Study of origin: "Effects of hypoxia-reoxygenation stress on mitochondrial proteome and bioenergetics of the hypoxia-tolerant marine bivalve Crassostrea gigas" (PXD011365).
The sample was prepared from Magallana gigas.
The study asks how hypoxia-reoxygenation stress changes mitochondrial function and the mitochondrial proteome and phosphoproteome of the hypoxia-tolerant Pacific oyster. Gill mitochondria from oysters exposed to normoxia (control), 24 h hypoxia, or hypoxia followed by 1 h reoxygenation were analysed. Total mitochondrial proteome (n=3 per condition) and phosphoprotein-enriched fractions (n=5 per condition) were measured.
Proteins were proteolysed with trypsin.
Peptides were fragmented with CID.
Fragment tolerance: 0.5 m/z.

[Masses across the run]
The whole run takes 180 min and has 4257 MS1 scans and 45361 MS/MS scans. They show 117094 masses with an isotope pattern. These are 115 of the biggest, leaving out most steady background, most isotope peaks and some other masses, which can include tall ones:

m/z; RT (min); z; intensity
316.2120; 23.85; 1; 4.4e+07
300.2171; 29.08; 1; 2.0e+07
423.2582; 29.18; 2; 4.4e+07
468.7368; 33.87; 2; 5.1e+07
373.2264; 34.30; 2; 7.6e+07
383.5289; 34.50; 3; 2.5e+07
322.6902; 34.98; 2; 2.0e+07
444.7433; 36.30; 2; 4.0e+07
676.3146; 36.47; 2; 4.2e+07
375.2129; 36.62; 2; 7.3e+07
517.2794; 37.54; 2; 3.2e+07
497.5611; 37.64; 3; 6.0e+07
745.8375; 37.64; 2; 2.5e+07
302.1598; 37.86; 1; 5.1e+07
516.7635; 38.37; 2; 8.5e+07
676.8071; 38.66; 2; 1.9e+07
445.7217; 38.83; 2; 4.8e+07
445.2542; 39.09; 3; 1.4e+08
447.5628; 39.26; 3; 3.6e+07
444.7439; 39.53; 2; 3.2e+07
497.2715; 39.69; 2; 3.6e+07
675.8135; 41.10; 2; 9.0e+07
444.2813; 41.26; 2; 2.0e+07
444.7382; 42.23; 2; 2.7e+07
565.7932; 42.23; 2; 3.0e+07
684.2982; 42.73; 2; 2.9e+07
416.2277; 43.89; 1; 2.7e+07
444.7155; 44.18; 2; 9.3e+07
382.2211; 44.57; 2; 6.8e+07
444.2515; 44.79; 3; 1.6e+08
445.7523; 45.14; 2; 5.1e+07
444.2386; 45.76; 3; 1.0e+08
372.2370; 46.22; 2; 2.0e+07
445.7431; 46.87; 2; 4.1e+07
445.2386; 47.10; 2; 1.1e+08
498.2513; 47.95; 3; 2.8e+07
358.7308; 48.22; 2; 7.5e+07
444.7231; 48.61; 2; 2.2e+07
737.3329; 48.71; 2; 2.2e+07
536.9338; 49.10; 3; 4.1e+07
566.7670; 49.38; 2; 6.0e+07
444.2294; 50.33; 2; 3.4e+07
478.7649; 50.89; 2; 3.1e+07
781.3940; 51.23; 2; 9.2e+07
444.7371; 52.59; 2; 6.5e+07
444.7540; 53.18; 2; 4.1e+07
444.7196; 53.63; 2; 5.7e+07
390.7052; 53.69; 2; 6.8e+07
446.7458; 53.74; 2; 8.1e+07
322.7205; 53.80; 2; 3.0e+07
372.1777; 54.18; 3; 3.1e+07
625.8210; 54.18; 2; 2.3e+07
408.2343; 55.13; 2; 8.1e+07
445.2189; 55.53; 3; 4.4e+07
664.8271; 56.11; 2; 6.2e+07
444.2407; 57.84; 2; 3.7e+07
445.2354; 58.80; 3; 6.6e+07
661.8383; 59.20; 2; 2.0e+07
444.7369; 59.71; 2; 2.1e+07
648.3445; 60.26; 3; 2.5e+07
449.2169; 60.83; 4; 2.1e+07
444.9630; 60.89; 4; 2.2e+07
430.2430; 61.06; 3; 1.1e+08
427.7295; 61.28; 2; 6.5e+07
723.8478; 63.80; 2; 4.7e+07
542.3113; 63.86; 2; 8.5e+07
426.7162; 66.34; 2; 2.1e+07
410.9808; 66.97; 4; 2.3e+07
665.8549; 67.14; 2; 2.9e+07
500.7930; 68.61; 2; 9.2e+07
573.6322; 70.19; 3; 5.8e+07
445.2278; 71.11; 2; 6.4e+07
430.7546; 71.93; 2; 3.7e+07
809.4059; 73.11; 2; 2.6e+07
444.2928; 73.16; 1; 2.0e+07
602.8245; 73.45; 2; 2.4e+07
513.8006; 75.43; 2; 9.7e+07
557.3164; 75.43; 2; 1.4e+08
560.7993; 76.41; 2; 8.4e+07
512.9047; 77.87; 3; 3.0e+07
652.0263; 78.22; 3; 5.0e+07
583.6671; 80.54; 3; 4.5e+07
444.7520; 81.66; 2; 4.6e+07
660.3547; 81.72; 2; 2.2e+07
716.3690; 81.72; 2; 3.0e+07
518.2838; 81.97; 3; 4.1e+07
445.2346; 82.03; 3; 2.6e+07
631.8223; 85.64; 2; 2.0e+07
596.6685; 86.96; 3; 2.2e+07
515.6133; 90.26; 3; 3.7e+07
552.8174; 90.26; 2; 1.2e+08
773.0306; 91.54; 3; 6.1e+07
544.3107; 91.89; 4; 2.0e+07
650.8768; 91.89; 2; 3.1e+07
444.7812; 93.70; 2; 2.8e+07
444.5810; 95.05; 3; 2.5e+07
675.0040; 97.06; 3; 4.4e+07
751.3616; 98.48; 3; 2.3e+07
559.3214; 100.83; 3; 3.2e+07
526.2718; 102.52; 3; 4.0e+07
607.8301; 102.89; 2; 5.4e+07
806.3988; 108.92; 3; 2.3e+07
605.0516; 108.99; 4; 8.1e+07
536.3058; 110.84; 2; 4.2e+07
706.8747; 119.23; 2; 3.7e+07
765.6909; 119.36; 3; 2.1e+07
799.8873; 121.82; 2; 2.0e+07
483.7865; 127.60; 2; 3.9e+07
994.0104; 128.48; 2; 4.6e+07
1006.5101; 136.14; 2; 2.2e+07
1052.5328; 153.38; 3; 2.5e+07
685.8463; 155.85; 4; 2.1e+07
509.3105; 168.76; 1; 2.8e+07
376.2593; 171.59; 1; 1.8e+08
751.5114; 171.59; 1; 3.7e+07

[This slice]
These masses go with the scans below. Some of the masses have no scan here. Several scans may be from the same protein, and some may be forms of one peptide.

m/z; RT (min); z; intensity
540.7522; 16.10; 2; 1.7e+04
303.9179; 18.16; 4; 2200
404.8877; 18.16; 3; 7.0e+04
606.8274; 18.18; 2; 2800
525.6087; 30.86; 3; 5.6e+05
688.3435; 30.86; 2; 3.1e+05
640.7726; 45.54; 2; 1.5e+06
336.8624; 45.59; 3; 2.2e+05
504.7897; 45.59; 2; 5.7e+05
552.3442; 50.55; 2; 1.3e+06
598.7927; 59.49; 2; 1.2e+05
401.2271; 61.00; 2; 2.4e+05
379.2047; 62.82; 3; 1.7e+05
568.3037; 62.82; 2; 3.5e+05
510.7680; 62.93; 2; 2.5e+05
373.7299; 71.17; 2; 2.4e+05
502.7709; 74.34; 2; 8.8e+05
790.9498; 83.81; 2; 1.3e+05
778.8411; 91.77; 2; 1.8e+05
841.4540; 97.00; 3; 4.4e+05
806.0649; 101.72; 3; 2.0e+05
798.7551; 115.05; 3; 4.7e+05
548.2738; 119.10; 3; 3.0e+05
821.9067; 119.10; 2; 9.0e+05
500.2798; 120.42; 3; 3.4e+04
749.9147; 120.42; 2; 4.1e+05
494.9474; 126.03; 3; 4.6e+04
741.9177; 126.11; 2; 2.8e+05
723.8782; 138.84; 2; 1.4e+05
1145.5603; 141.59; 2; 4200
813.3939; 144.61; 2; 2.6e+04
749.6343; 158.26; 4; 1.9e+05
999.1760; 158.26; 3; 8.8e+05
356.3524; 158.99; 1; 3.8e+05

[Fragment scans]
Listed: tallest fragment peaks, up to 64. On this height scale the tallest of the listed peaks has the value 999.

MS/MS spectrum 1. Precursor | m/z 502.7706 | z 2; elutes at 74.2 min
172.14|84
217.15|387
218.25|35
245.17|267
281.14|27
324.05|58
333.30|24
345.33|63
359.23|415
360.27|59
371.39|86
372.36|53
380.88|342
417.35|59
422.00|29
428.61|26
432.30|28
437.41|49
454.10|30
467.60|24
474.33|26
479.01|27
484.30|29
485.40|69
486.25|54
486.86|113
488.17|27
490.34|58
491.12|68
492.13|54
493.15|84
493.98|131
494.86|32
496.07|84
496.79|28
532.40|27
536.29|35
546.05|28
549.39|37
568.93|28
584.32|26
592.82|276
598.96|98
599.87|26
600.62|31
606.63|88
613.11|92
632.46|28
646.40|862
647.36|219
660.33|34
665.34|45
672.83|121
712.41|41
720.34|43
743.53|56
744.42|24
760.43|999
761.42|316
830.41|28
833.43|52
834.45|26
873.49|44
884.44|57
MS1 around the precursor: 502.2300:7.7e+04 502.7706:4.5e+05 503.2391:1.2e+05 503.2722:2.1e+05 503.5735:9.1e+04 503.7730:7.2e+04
Explained peaks: 345.33 y3 +GIR; 549.39 y5 +GF; 646.40 y6 +P; 760.43 y7 +N; 380.88 y7²⁺; 873.49 y8 +I; 245.17 b2 +MI; 359.23 b3 +N; 660.33 b6 +PGF; 830.41 b8 +GI; 474.33 y4-H2O; 532.40 y5-NH3; 217.15 a2; 493.98 precursor-H2O²⁺; 360.27 b3 M+1; 647.36 y6 M+1; 761.42 y7 M+1
Candidates: {"MINPGFGIR": "almost certain, 99%"}

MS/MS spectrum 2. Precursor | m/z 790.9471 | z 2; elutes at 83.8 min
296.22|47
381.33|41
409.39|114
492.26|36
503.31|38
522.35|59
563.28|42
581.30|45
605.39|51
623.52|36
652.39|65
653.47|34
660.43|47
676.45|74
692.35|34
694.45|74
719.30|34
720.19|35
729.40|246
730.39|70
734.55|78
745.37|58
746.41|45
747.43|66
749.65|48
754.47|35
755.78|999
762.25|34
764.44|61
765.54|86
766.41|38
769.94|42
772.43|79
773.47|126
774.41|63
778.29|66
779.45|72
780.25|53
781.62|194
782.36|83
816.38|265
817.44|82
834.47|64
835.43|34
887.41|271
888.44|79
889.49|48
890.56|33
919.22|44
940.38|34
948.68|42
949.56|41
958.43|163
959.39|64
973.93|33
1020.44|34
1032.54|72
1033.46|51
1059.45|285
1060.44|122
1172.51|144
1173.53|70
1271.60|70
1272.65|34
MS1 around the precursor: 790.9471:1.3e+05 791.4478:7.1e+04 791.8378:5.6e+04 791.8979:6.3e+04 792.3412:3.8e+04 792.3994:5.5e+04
Explained peaks: 503.31 y4; 729.40 y6 +PE; 816.38 y7 +S; 887.41 y8 +A; 958.43 y9 +A; 1059.45 y10 +T; 1172.51 y11 +I; 1271.60 y12 +V; 409.39 b4; 522.35 b5 +I; 623.52 b6 +T; 694.45 b7 +A; 765.54 b8 +A; 940.38 y9-H2O; 605.39 b6-H2O; 676.45 b7-H2O; 747.43 b8-H2O; 834.47 b9-H2O; 381.33 a4; 781.62 precursor-H2O²⁺; 730.39 y6 M+1; 766.41 b8 M+1; 817.44 y7 M+1; 835.43 b9-H2O M+1; 888.44 y8 M+1; 959.39 y9 M+1; 1060.44 y10 M+1; 1173.53 y11 M+1; 1272.65 y12 M+1
Candidates: {"IPVVITAASPEDIQK": "almost certain, 99%"}

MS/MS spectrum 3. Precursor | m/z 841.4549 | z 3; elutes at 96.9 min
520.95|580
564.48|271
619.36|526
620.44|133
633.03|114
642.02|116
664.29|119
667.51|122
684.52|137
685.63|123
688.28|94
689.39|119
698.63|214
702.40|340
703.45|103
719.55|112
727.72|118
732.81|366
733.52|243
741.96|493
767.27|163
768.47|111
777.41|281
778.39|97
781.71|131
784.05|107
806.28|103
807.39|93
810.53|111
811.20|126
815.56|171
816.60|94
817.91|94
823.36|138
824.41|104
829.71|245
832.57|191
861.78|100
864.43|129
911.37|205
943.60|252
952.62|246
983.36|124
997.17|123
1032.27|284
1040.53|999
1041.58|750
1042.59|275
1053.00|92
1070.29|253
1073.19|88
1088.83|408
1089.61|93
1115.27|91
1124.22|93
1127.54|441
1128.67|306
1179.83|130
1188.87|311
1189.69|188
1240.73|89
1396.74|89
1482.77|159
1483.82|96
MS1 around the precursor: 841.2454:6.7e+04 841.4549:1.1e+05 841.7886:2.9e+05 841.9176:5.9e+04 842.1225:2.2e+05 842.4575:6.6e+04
Explained peaks: 702.40 y6; 815.56 y7 +I; 1040.53 y9 +PQ; 520.95 y9²⁺; 1127.54 y10 +S; 564.48 y10²⁺; 1240.73 y11 +I; 952.62 y18²⁺; 619.36 b5; 642.02 b12²⁺; 698.63 b13²⁺ +I; 1482.77 b14 +S; 741.96 b14²⁺; 1032.27 b19²⁺; 1088.83 b20²⁺ +I; 1124.22 b21²⁺ +A; 1188.87 b22²⁺ +E; 689.39 b13-H2O²⁺; 732.81 b14-H2O²⁺; 1115.27 b21-H2O²⁺; 620.44 b5 M+1; 703.45 y6 M+1; 816.60 y7 M+1; 1041.58 y9 M+1; 1128.67 y10 M+1; 1483.82 b14 M+1
Candidates: {"KTIYLPGTSASYISPQINQIAEK": "about even, 50%", "KTIYLPGTSASYLSPQINQIAEK": "about even, 50%"}
The sequence fits with Ile and with Leu.

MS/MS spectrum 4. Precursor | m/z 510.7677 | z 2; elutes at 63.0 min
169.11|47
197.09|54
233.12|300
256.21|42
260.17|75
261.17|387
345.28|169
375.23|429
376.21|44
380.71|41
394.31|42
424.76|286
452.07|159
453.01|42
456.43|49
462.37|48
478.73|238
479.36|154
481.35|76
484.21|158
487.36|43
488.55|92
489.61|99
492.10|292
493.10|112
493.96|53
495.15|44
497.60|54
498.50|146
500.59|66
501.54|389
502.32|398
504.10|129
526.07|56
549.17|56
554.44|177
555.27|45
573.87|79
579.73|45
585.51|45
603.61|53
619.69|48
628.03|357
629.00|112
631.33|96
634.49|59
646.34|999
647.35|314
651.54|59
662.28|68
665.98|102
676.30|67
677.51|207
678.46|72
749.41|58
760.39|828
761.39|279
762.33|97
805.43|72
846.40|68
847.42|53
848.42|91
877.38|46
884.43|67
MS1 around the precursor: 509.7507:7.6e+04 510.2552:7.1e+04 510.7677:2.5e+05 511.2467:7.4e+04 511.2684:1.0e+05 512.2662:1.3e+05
Relative to scan 1, the neutral mass is about 15.99 Da heavier. The peaks in common include that scan's y3, y6, y7 and y7²⁺. Shifted by that mass: scan 1's b2 to 261.17, b3 to 375.23, b6 to 676.30, b8 to 846.40.
Explained peaks: 345.28 y3 +GIR; 646.34 y6 +PGF; 760.39 y7 +N; 380.71 y7²⁺; 261.17 b2 +M(ox)I; 375.23 b3 +N; 676.30 b6 +PGF; 846.40 b8 +GI; 233.12 a2; 501.54 precursor-H2O²⁺; 376.21 b3 M+1; 647.35 y6 M+1; 761.39 y7 M+1
Candidates: {"M(ox)INPGFGIR": "almost certain, 99%"}

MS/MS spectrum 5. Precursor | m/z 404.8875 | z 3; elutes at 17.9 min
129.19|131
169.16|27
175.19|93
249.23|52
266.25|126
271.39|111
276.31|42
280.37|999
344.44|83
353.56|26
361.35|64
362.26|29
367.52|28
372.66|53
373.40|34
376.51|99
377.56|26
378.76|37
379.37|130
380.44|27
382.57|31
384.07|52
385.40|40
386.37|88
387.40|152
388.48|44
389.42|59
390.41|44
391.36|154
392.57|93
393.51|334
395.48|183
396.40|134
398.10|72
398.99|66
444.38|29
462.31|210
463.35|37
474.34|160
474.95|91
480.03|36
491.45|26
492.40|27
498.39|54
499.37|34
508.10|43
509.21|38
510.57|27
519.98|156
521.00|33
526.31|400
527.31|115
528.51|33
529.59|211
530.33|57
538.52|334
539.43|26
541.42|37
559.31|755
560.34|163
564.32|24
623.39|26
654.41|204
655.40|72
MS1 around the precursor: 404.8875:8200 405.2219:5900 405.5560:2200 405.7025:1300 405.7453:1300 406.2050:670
Explained peaks: 175.19 y1 +R; 391.36 y3 +TD; 462.31 y4 +A; 559.31 y5 +P; 280.37 y5²⁺; 344.44 y6²⁺ +K; 474.34 y8²⁺ +IF; 538.52 y9²⁺ +Q; 266.25 b2 +HQ; 379.37 b3 +I; 526.31 b4 +F; 654.41 b5 +K; 376.51 b6²⁺ +P; 519.98 b9²⁺ +ATD; 271.39 y5-H2O²⁺; 380.44 b3 M+1; 463.35 y4 M+1; 527.31 b4 M+1; 560.34 y5 M+1; 655.40 b5 M+1
Candidates: {"HQIFKPATDR": "almost certain, 99%"}

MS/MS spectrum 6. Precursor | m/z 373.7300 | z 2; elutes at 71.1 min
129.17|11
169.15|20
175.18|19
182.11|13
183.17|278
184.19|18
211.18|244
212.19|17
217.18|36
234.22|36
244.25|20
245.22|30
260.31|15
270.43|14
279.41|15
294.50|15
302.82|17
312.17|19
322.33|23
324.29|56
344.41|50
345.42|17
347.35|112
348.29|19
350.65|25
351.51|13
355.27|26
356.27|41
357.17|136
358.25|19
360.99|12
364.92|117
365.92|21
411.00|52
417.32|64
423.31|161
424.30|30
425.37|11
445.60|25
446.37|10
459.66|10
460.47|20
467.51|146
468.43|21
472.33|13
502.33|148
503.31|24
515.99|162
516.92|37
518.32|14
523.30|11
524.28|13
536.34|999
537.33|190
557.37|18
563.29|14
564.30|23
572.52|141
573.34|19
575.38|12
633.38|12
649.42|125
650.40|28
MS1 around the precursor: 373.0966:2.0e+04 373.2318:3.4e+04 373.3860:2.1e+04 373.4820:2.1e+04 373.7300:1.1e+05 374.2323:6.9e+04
Explained peaks: none
Candidates: not identified

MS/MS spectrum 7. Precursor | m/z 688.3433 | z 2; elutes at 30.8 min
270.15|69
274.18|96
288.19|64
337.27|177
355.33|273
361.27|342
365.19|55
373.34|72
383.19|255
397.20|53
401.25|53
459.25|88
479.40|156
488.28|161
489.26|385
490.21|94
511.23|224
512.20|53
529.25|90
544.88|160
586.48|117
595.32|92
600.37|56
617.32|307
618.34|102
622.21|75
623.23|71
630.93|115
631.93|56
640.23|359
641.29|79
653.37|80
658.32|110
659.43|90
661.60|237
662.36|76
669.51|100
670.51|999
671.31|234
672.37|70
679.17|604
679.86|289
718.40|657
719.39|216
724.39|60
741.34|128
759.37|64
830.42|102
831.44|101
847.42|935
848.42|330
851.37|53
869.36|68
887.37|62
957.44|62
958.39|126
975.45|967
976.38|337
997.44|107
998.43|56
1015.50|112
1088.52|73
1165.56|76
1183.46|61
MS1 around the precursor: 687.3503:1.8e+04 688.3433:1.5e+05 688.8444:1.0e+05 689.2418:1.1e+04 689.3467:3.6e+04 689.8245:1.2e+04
Explained peaks: 274.18 y2 +VR; 361.27 y3 +S; 489.26 y4 +Q; 617.32 y5 +Q; 718.40 y6 +T; 847.42 y7 +E; 975.45 y8 +Q; 488.28 y8²⁺; 1088.52 y9 +I; 544.88 y9²⁺; 595.32 y10²⁺ +T; 288.19 b3 +EGT; 401.25 b4 +I; 529.25 b5 +Q; 658.32 b6 +E; 759.37 b7 +T; 887.37 b8 +Q; 1015.50 b9 +Q; 600.37 y5-NH3; 830.42 y7-NH3; 957.44 y8-H2O; 958.39 y8-NH3; 479.40 y8-H2O²⁺; 586.48 y10-H2O²⁺; 270.15 b3-H2O; 383.19 b4-H2O; 511.23 b5-H2O; 640.23 b6-H2O; 741.34 b7-H2O; 869.36 b8-H2O; 997.44 b9-H2O; 1183.46 b11-H2O; 373.34 a4; 679.17 precursor-H2O²⁺; 490.21 y4 M+1; 618.34 y5 M+1; 719.39 y6 M+1; 848.42 y7 M+1; 976.38 y8 M+1
Candidates: {"EGTIQETQQSVR": "almost certain, 99%"}

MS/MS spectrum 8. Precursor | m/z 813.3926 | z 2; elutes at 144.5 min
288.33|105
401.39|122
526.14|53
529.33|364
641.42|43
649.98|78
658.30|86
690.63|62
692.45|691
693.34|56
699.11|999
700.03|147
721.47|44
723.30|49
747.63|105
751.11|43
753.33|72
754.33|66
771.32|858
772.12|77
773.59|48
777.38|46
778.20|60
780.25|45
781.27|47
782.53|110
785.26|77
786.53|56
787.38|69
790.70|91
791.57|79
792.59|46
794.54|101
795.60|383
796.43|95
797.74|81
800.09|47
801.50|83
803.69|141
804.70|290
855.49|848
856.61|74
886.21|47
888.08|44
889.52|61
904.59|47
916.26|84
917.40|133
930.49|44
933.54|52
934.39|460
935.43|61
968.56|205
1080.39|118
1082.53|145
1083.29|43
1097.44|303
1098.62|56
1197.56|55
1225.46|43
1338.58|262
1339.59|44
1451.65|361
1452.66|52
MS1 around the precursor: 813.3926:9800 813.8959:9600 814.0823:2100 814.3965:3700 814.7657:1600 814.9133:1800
Explained peaks: 288.33 y2 +LR; 401.39 y3 +L; 529.33 y4 +Q; 692.45 y5 +Y; 855.49 y6 +Y; 968.56 y7 +L; 1082.53 y8 +N; 649.98 y10²⁺ +TD; 658.30 b6; 771.32 b7 +L; 934.39 b8 +Y; 1097.44 b9 +Y; 1225.46 b10 +Q; 1338.58 b11 +L; 1451.65 b12 +L; 526.14 b5-H2O; 753.33 b7-H2O; 916.26 b8-H2O; 917.40 b8-NH3; 1080.39 b9-NH3; 804.70 precursor-H2O²⁺; 693.34 y5 M+1; 772.12 b7 M+1; 856.61 y6 M+1; 935.43 b8 M+1; 1098.62 b9 M+1; 1339.59 b11 M+1; 1452.66 b12 M+1
Candidates: {"(pyro)-QDTTDNLYYQLLR": "almost certain, 99%"}

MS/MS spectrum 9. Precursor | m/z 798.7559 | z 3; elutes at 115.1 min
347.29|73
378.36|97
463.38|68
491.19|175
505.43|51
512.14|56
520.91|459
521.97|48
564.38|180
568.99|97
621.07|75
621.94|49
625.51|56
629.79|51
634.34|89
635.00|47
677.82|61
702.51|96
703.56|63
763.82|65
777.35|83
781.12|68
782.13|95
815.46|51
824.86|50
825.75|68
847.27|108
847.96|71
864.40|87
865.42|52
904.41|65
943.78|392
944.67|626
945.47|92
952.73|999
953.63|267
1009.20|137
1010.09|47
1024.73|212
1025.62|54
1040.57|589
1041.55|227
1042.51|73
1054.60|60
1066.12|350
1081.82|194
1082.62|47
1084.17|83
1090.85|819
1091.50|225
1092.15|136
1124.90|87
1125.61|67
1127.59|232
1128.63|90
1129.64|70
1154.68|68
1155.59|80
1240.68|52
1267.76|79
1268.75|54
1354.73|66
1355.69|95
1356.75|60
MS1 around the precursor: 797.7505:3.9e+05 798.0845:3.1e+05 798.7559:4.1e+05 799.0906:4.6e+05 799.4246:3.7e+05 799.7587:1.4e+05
Explained peaks: 347.29 y3 +AEK; 943.78 y8; 1040.57 y9 +P; 520.91 y9²⁺; 1127.59 y10 +S; 564.38 y10²⁺; 1240.68 y11 +I; 621.07 y11²⁺; 952.73 y18²⁺; 1009.20 y19²⁺ +L; 1090.85 y20²⁺ +Y; 378.36 b3 +TIY; 491.19 b4 +L; 1154.68 b11; 1267.76 b12 +I; 634.34 b12²⁺; 1354.73 b13 +S; 677.82 b13²⁺; 847.27 b16²⁺ +PQI; 1024.73 b19²⁺ +NQI; 1124.90 b21²⁺ +AE; 1081.82 y20-H2O²⁺; 568.99 b11-H2O²⁺; 625.51 b12-H2O²⁺; 702.51 y6 or y12²⁺; 1041.55 y9 M+1; 1128.63 y10 M+1; 1268.75 b12 M+1
Candidates: {"TIYLPGTSASYISPQINQIAEK": "about even, 50%", "TIYLPGTSASYLSPQINQIAEK": "about even, 50%"}
The sequence fits with Ile and with Leu.

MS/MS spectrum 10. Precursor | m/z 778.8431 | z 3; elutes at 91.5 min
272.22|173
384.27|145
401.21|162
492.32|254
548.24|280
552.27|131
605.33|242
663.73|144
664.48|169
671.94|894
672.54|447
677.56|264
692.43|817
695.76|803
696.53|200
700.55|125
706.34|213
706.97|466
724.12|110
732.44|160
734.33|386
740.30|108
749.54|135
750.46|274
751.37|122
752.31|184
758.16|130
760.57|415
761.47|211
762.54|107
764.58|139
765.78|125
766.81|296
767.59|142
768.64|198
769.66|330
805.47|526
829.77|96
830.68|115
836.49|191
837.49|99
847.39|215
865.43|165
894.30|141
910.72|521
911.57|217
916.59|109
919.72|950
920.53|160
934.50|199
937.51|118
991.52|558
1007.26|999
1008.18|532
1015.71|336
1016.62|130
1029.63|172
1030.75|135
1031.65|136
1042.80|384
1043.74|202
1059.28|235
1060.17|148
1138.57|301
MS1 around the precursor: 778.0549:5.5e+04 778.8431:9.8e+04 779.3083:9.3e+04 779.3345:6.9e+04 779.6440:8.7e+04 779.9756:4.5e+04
Explained peaks: none
Candidates: no confident match

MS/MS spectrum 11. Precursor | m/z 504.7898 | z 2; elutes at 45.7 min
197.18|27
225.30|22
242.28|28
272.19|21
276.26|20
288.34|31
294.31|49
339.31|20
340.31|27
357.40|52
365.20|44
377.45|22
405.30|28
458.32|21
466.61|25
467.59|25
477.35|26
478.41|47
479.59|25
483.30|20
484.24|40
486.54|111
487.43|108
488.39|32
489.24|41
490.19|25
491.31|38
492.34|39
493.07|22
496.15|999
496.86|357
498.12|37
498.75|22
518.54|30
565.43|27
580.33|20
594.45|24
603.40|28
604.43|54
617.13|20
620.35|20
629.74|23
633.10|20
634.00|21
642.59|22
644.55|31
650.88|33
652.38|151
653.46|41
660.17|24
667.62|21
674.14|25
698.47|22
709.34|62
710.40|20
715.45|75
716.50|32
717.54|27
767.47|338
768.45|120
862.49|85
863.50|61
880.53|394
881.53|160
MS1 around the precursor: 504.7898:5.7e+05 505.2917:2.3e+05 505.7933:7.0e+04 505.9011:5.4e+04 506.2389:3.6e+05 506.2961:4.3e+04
Explained peaks: 294.31 y2 +FK; 365.20 y3 +A; 478.41 y4 +I; 565.43 y5 +S; 652.38 y6 +S; 767.47 y7 +D; 880.53 y8 +L; 242.28 b2 +KL; 357.40 b3 +D; 644.55 b6 +SSI; 715.45 b7 +A; 862.49 b8 +F; 276.26 y2-H2O; 225.30 b2-NH3; 339.31 b3-H2O; 340.31 b3-NH3; 698.47 b7-NH3; 496.15 precursor-H2O²⁺; 653.46 y6 M+1; 716.50 b7 M+1; 768.45 y7 M+1; 881.53 y8 M+1
Candidates: {"KLDSSIAFK": "almost certain, 99%"}

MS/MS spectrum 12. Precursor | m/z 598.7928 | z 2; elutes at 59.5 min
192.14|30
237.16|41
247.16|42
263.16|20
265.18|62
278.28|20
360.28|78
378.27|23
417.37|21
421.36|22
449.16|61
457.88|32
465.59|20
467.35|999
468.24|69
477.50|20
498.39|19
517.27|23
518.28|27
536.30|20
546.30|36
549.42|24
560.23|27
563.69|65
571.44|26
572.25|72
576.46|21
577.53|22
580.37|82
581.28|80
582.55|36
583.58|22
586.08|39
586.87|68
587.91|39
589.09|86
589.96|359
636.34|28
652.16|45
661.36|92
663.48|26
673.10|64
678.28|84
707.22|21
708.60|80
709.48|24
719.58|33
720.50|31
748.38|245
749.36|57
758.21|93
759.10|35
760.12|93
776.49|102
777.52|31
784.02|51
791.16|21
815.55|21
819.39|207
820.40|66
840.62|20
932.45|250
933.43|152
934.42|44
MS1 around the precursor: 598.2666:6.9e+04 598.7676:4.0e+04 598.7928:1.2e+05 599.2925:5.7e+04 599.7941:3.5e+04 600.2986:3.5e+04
Explained peaks: 417.37 y3 +IER; 546.30 y4 +E; 661.36 y5 +D; 748.38 y6 +S; 819.39 y7 +A; 932.45 y8 +L; 517.27 y9²⁺ +T; 265.18 b2 +YT; 378.27 b3 +L; 449.16 b4 +A; 536.30 b5 +S; 247.16 b2-H2O; 360.28 b3-H2O; 518.28 b5-H2O; 237.16 a2; 589.96 precursor-H2O²⁺; 749.36 y6 M+1; 820.40 y7 M+1; 933.43 y8 M+1
Candidates: {"YTLASDEIER": "almost certain, 99%"}

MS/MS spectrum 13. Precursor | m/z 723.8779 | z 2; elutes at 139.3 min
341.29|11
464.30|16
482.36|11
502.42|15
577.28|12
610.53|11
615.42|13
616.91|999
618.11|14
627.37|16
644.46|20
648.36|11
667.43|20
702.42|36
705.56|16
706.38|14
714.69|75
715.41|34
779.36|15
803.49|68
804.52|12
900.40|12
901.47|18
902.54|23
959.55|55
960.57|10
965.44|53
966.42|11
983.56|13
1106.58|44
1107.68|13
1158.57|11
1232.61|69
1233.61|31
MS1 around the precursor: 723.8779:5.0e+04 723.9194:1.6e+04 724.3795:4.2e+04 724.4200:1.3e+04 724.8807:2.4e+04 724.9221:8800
Explained peaks: 577.28 y5; 1232.61 y11; 616.91 y11²⁺; 667.43 y12²⁺ +T; 983.56 b9; 1233.61 y11 M+1
Candidates: {"ITPGIWMALMEGK": "almost certain, 99%"}

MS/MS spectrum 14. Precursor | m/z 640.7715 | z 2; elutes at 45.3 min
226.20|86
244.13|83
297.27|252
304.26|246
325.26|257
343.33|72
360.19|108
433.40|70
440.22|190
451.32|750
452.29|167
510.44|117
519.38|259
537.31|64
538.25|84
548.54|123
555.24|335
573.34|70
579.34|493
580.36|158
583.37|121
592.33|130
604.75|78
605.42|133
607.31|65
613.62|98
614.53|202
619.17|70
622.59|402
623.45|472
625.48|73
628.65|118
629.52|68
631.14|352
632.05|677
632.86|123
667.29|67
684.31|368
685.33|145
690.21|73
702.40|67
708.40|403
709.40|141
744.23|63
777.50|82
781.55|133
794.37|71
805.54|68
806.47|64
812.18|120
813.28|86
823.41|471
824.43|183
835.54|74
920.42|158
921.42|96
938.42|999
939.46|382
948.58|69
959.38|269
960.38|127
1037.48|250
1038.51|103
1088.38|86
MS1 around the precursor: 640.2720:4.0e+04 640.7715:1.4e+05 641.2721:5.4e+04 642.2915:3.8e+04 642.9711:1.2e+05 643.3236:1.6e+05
Explained peaks: 304.26 y2 +ER; 451.32 y3 +F; 579.34 y4 +Q; 708.40 y5 +E; 823.41 y6 +D; 938.42 y7 +D; 1037.48 y8 +V; 519.38 y8²⁺; 244.13 b2 +EN; 343.33 b3 +V; 573.34 b5 +DD; 702.40 b6 +E; 433.40 y3-H2O; 920.42 y7-H2O; 510.44 y8-H2O²⁺; 226.20 b2-H2O; 325.26 b3-H2O; 440.22 b4-H2O; 555.24 b5-H2O; 684.31 b6-H2O; 959.38 b8-H2O; 1088.38 b9-H2O; 632.05 precursor-H2O²⁺; 452.29 y3 M+1; 580.36 y4 M+1; 709.40 y5 M+1; 824.43 y6 M+1; 939.46 y7 M+1; 1038.51 y8 M+1
Candidates: {"ENVDDEQFER": "almost certain, 99%"}

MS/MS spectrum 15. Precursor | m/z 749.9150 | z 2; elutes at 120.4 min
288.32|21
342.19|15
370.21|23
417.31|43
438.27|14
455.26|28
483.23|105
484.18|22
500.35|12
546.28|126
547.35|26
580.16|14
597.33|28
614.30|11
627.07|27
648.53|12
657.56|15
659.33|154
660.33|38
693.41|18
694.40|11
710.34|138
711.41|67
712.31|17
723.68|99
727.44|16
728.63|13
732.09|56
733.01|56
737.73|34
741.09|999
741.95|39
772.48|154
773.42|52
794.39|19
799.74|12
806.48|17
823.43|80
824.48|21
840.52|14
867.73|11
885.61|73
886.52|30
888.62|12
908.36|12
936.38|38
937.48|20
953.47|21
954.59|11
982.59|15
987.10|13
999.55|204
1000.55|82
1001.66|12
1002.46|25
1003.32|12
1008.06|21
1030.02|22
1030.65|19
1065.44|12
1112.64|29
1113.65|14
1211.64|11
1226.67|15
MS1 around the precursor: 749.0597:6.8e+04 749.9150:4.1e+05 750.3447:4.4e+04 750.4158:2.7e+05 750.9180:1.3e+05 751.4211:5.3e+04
Explained peaks: 288.32 y2 +LR; 417.31 y3 +E; 546.28 y4 +E; 659.33 y5 +L; 772.48 y6 +L; 885.61 y7 +L; 999.55 y8 +N; 1112.64 y9 +I; 953.47 b9; 1211.64 b11 +EE; 370.21 b4-NH3; 483.23 b5-NH3; 597.33 b6-NH3; 710.34 b7-NH3; 823.43 b8-NH3; 741.09 precursor-H2O²⁺; 484.18 b5-NH3 M+1; 547.35 y4 M+1; 660.33 y5 M+1; 711.41 b7-NH3 M+1; 773.42 y6 M+1; 824.48 b8-NH3 M+1; 886.52 y7 M+1; 954.59 b9 M+1; 1000.55 y8 M+1; 1113.65 y9 M+1
Candidates: {"QGSNINLLLEELR": "almost certain, 99%"}

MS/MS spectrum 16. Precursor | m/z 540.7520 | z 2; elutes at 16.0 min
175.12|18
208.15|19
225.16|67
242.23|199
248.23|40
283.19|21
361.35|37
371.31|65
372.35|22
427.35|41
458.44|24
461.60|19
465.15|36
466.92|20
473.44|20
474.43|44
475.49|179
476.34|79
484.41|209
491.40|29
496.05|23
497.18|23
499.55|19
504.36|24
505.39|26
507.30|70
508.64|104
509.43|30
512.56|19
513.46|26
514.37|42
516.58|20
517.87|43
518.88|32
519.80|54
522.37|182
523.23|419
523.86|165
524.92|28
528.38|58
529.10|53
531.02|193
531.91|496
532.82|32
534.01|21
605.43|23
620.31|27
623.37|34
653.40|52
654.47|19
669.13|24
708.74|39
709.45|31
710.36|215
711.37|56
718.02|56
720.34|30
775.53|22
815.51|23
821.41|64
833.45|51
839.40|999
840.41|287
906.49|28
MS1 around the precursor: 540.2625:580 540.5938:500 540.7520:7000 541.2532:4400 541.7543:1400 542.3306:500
Explained peaks: 175.12 y1 +R; 361.35 y3 +SV; 623.37 y5 +M(ox)D; 710.36 y6 +S; 839.40 y7 +E; 484.41 y8²⁺ +Q; 242.23 b2 +IQ; 371.31 b3 +E; 720.34 b6 +SM(ox)D; 906.49 b8 +SV; 821.41 y7-H2O; 475.49 y8-H2O²⁺; 225.16 b2-NH3; 531.91 precursor-H2O²⁺; 372.35 b3 M+1; 711.37 y6 M+1; 840.41 y7 M+1
Candidates: {"IQESM(ox)DSVR": "almost certain, 99%"}

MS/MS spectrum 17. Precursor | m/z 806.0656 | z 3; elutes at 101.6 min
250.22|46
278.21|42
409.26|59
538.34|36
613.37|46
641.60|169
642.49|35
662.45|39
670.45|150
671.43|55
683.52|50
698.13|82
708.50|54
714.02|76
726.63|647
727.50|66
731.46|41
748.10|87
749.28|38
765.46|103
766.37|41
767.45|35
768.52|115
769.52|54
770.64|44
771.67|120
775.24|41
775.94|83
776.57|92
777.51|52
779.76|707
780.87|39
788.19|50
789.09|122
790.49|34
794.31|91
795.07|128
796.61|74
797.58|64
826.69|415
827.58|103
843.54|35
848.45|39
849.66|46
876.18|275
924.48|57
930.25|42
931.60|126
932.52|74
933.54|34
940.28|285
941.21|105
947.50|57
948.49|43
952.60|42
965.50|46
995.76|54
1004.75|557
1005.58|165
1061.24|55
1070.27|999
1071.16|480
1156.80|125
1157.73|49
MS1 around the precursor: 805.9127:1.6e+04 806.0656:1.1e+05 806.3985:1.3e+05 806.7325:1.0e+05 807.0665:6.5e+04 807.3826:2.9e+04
Explained peaks: 952.60 y8; 641.60 y11²⁺ +SQN; 698.13 y12²⁺ +L; 726.63 y13²⁺ +G; 775.94 y14²⁺ +V; 826.69 y15²⁺ +T; 876.18 y16²⁺ +V; 940.28 y17²⁺ +Q; 1004.75 y18²⁺ +E; 670.45 y18³⁺; 1070.27 y19²⁺ +M; 278.21 b2 +NY; 409.26 b3 +M; 538.34 b4 +E; 765.46 b6 +QV; 965.50 b8 +TV; 848.45 b7-H2O; 947.50 b8-H2O; 250.22 a2; 766.37 b6 M+1
Candidates: {"NYMEQVTVGLSQNPHLTVEEK": "almost certain, 99%"}

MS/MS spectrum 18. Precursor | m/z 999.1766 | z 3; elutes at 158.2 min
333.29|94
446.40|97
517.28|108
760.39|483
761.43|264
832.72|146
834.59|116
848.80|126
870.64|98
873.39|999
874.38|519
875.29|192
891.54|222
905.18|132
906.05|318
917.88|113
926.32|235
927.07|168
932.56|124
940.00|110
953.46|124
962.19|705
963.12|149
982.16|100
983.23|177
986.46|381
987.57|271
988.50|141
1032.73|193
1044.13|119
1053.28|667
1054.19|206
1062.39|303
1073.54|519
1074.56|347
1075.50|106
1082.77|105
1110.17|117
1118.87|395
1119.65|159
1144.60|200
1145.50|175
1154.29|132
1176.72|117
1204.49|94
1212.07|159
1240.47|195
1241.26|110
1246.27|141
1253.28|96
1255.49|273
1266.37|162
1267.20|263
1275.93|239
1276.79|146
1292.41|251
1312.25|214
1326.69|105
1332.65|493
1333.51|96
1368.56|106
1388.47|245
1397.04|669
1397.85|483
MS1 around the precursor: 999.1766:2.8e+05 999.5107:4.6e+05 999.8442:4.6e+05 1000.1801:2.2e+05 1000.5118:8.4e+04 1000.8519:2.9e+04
Explained peaks: 333.29 y3 +EGK; 446.40 y4 +L; 517.28 y5 +A; 760.39 y7 +NE; 873.39 y8 +I; 986.46 y9 +I; 1073.54 y10 +S; 1144.60 y11 +A; 1032.73 y19²⁺; 1154.29 y22²⁺ +GSV; 1212.07 y23²⁺ +D; 1255.49 y24²⁺ +S; 1368.56 y26²⁺ +LI; 926.32 b17²⁺; 962.19 b18²⁺ +A; 1062.39 b20²⁺ +SI; 1118.87 b21²⁺ +I; 1240.47 b23²⁺ +NE; 1275.93 b24²⁺ +A; 1332.65 b25²⁺ +L; 1397.04 b26²⁺ +E; 1326.69 y13-H2O; 932.56 y17²⁺ or b9; 761.43 y7 M+1; 874.38 y8 M+1; 987.57 y9 M+1; 1074.56 y10 M+1; 1145.50 y11 M+1
Candidates: {"IFLISDGSVAEDKFEEAASIINEALEGK": "almost certain, 99%"}

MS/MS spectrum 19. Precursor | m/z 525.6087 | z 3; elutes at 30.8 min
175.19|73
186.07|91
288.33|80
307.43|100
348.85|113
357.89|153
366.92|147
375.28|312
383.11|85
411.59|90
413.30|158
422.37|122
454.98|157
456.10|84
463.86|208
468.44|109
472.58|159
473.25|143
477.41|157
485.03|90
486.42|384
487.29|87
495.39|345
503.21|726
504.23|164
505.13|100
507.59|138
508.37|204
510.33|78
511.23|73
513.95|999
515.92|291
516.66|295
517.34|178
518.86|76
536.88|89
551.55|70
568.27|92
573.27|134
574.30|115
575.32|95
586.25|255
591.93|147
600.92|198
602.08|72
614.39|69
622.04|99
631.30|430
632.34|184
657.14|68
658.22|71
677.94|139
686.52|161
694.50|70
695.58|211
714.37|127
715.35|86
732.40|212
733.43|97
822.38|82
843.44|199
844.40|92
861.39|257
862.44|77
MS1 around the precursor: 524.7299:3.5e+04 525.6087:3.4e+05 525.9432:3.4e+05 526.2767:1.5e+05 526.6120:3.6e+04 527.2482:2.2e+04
Explained peaks: 175.19 y1 +R; 375.28 y3 +SL; 503.21 y4 +Q; 631.30 y5 +Q; 732.40 y6 +T; 861.39 y7 +E; 495.39 y8²⁺ +Q; 695.58 y12²⁺; 186.07 b2 +GK; 586.25 b6; 714.37 b7 +Q; 357.89 b7²⁺; 843.44 b8 +E; 536.88 b10²⁺ +TQ; 600.92 b11²⁺ +Q; 614.39 y5-NH3; 486.42 y8-H2O²⁺; 568.27 b6-H2O; 413.30 b8-H2O²⁺; 463.86 b9-H2O²⁺; 591.93 b11-H2O²⁺; 422.37 b8²⁺ or y7-H2O²⁺; 504.23 y4 M+1; 632.34 y5 M+1; 733.43 y6 M+1; 844.40 b8 M+1; 862.44 y7 M+1
Candidates: {"GKEGTIQETQQSLR": "almost certain, 99%"}

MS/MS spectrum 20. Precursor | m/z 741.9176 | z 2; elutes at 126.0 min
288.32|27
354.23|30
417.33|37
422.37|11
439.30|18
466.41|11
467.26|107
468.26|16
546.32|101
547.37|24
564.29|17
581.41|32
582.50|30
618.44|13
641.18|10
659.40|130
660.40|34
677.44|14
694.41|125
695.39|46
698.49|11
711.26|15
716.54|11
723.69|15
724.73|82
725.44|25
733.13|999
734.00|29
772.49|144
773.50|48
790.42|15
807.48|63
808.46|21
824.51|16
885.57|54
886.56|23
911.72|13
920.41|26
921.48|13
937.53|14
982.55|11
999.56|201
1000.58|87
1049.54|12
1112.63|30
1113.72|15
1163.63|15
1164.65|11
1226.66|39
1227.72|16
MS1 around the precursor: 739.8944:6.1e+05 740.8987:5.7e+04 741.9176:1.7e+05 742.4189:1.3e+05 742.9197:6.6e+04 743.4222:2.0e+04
Explained peaks: 288.32 y2 +LR; 417.33 y3 +E; 546.32 y4 +E; 659.40 y5 +L; 772.49 y6 +L; 885.57 y7 +L; 999.56 y8 +N; 1112.63 y9 +I; 1226.66 y10 +N; 824.51 b8; 937.53 b9 +L; 354.23 b4-NH3; 467.26 b5-NH3; 581.41 b6-NH3; 694.41 b7-NH3; 807.48 b8-NH3; 920.41 b9-NH3; 733.13 precursor-H2O²⁺; 468.26 b5-NH3 M+1; 547.37 y4 M+1; 660.40 y5 M+1; 695.39 b7-NH3 M+1; 773.50 y6 M+1; 808.46 b8-NH3 M+1; 886.56 y7 M+1; 921.48 b9-NH3 M+1; 1000.58 y8 M+1; 1113.72 y9 M+1; 1227.72 y10 M+1
Candidates: {"QGANINLLLEELR": "almost certain, 99%"}

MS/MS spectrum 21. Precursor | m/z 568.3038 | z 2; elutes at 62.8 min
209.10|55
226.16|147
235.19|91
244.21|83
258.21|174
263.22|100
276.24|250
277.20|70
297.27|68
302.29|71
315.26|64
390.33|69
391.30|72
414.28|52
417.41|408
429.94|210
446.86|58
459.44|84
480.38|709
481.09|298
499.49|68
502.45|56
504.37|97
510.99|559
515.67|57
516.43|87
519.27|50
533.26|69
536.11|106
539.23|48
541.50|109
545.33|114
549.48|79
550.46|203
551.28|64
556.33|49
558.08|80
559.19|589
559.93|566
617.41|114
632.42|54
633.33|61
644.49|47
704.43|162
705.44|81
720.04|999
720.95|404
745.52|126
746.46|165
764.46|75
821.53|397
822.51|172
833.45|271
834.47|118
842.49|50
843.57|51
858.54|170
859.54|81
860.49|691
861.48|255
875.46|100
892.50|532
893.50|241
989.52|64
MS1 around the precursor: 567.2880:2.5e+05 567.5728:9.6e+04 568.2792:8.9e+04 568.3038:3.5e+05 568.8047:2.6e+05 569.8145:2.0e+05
Explained peaks: 276.24 y2 +EK; 391.30 y3 +D; 504.37 y4 +L; 617.41 y5 +L; 764.46 y6 +F; 821.53 y7 +G; 892.50 y8 +A; 446.86 y8²⁺; 510.99 y9²⁺ +K; 244.21 b2 +DK; 315.26 b3 +A; 519.27 b5 +GF; 632.42 b6 +L; 745.52 b7 +L; 860.49 b8 +D; 989.52 b9 +E; 258.21 y2-H2O; 746.46 y6-H2O; 226.16 b2-H2O; 297.27 b3-H2O; 842.49 b8-H2O; 843.57 b8-NH3; 559.19 precursor-H2O²⁺; 822.51 y7 M+1; 861.48 b8 M+1; 893.50 y8 M+1
Candidates: {"DKAGFLLDEK": "almost certain, 99%"}

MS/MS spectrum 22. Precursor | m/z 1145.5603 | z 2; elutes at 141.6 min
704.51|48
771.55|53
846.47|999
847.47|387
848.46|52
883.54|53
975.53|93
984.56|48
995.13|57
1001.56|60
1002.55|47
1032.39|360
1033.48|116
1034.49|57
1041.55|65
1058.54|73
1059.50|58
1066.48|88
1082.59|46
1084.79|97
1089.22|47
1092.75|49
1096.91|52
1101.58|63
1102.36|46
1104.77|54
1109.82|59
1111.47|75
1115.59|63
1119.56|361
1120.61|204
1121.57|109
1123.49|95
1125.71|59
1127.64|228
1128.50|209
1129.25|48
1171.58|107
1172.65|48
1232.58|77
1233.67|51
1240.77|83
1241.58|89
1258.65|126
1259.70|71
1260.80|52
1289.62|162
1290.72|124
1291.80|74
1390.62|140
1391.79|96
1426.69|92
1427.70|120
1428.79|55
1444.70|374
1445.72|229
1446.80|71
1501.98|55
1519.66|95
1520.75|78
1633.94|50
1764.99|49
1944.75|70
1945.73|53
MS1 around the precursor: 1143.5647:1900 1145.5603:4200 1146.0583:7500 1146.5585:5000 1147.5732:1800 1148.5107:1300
Explained peaks: 846.47 y7; 975.53 y8 +E; 1032.39 y9 +G; 1119.56 y10 +S; 1232.58 y11 +L; 1289.62 y12 +G; 1390.62 y13 +T; 1519.66 y14 +E; 771.55 b7; 1001.56 b9 +ET; 1058.54 b10 +G; 1171.58 b11 +L; 1258.65 b12 +S; 1444.70 b14 +GE; 1101.58 y10-H2O; 883.54 b8-NH3; 984.56 b9-NH3; 1041.55 b10-NH3; 1240.77 b12-H2O; 1241.58 b12-NH3; 1426.69 b14-H2O; 1427.70 b14-NH3; 847.47 y7 M+1; 1002.55 b9 M+1; 1033.48 y9 M+1; 1059.50 b10 M+1; 1120.61 y10 M+1; 1172.65 b11 M+1; 1233.67 y11 M+1; 1259.70 b12 M+1; 1290.72 y12 M+1; 1391.79 y13 M+1; 1428.79 b14-NH3 M+1; 1445.72 b14 M+1; 1520.75 y14 M+1
Candidates: {"DIALNMLETGLSGEPC(pam)EVTAR": "less likely, 35%"}

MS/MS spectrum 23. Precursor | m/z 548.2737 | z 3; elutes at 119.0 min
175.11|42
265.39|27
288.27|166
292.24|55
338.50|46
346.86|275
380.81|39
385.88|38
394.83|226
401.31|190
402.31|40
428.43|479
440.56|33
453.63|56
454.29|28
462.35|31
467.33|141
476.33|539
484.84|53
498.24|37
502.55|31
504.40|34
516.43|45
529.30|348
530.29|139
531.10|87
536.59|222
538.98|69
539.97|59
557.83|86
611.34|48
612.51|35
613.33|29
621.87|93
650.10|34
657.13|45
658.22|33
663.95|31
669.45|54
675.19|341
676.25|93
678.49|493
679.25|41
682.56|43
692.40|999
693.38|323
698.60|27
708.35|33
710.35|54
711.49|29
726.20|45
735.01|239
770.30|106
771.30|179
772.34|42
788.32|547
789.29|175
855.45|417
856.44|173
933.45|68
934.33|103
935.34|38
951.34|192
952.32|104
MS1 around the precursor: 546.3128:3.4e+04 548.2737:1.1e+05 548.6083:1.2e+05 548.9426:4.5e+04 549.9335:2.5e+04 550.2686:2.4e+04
Relative to scan 8, the neutral mass is about 17.03 Da heavier. Shared peaks include scan 8's y2, y3, y4, y5 and y6. Shifted by that mass: scan 8's b6 to 675.19, b7 to 788.32, b8 to 951.34.
Explained peaks: 175.11 y1 +R; 288.27 y2 +L; 401.31 y3 +L; 529.30 y4 +Q; 692.40 y5 +Y; 346.86 y5²⁺; 855.45 y6 +Y; 428.43 y6²⁺; 484.84 y7²⁺ +L; 675.19 b6; 788.32 b7 +L; 394.83 b7²⁺; 951.34 b8 +Y; 476.33 b8²⁺; 557.83 b9²⁺ +Y; 621.87 b10²⁺ +Q; 678.49 b11²⁺ +L; 735.01 b12²⁺ +L; 770.30 b7-H2O; 771.30 b7-NH3; 934.33 b8-NH3; 467.33 b8-H2O²⁺; 402.31 y3 M+1; 530.29 y4 M+1; 676.25 b6 M+1; 693.38 y5 M+1; 772.34 b7-NH3 M+1; 789.29 b7 M+1; 856.44 y6 M+1; 935.34 b8-NH3 M+1; 952.32 b8 M+1
Candidates: {"QDTTDNLYYQLLR": "almost certain, 99%"}

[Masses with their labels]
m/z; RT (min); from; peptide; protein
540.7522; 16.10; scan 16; IQESM(ox)DSVR; Small ribosomal subunit protein mS31 (A0A8W8JDX6)
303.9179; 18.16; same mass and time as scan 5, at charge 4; HQIFKPATDR; Small ribosomal subunit protein mS31 (A0A8W8JDX6)
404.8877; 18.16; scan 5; HQIFKPATDR; Small ribosomal subunit protein mS31 (A0A8W8JDX6)
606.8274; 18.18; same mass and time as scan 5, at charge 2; HQIFKPATDR; Small ribosomal subunit protein mS31 (A0A8W8JDX6)
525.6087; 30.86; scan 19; GKEGTIQETQQSLR; Small ribosomal subunit protein mS31 (A0A8W8JDX6)
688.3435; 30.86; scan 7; EGTIQETQQSVR; a variant or close relative of Small ribosomal subunit protein mS31 (A0A8W8JDX6)
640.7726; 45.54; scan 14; ENVDDEQFER; Small ribosomal subunit protein mS31 (A0A8W8JDX6)
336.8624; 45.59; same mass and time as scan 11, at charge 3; KLDSSIAFK; Small ribosomal subunit protein mS31 (A0A8W8JDX6)
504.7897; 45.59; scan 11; KLDSSIAFK; Small ribosomal subunit protein mS31 (A0A8W8JDX6)
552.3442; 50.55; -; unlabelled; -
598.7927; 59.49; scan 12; YTLASDEIER; TBC1 domain family member 9 (K1PRS7)
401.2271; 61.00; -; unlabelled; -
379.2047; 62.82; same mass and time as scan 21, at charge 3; DKAGFLLDEK; Small ribosomal subunit protein mS31 (A0A8W8JDX6)
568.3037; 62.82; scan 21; DKAGFLLDEK; Small ribosomal subunit protein mS31 (A0A8W8JDX6)
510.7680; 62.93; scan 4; M(ox)INPGFGIR; Small ribosomal subunit protein mS31 (A0A8W8JDX6)
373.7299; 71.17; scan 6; unlabelled; -
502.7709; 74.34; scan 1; MINPGFGIR; Small ribosomal subunit protein mS31 (A0A8W8JDX6)
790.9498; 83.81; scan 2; IPVVITAASPEDIQK; Small ribosomal subunit protein mS31 (A0A8W8JDX6)
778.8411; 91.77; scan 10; unlabelled; -
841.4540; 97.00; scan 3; KTIYLPGTSASYISPQINQIAEK (I or L uncertain); Small ribosomal subunit protein mS31 (A0A8W8JDX6)
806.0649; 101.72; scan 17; NYMEQVTVGLSQNPHLTVEEK; Small ribosomal subunit protein mS31 (A0A8W8JDX6)
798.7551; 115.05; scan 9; TIYLPGTSASYISPQINQIAEK (I or L uncertain); Small ribosomal subunit protein mS31 (A0A8W8JDX6)
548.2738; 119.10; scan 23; QDTTDNLYYQLLR; a variant or close relative of Small ribosomal subunit protein mS31 (A0A8W8JDX6)
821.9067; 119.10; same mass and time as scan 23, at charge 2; QDTTDNLYYQLLR; a variant or close relative of Small ribosomal subunit protein mS31 (A0A8W8JDX6)
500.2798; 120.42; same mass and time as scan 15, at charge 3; QGSNINLLLEELR; Small ribosomal subunit protein mS31 (A0A8W8JDX6)
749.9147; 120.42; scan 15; QGSNINLLLEELR; Small ribosomal subunit protein mS31 (A0A8W8JDX6)
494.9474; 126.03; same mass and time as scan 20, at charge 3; QGANINLLLEELR; a variant or close relative of Small ribosomal subunit protein mS31 (A0A8W8JDX6)
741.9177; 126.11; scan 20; QGANINLLLEELR; a variant or close relative of Small ribosomal subunit protein mS31 (A0A8W8JDX6)
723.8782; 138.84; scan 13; ITPGIWMALMEGK; Small ribosomal subunit protein mS31 (A0A8W8JDX6)
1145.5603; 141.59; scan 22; DIALNMLETGLSGEPC(pam)EVTAR (only a guess); Large ribosomal subunit protein uL29m (K1RCJ5), if the peptide is right
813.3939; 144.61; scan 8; (pyro)-QDTTDNLYYQLLR; a variant or close relative of Small ribosomal subunit protein mS31 (A0A8W8JDX6)
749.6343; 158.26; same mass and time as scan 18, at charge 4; IFLISDGSVAEDKFEEAASIINEALEGK; Small ribosomal subunit protein mS31 (A0A8W8JDX6)
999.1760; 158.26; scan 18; IFLISDGSVAEDKFEEAASIINEALEGK; Small ribosomal subunit protein mS31 (A0A8W8JDX6)
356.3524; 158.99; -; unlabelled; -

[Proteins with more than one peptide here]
- Scans 1, 2, 3, 4, 5, 7, 8, 9, 11, 13, 14, 15, 16, 17, 18, 19, 20, 21 and 23: 17 peptides of Small ribosomal subunit protein mS31 (A0A8W8JDX6, Magallana gigas) or of its close relatives.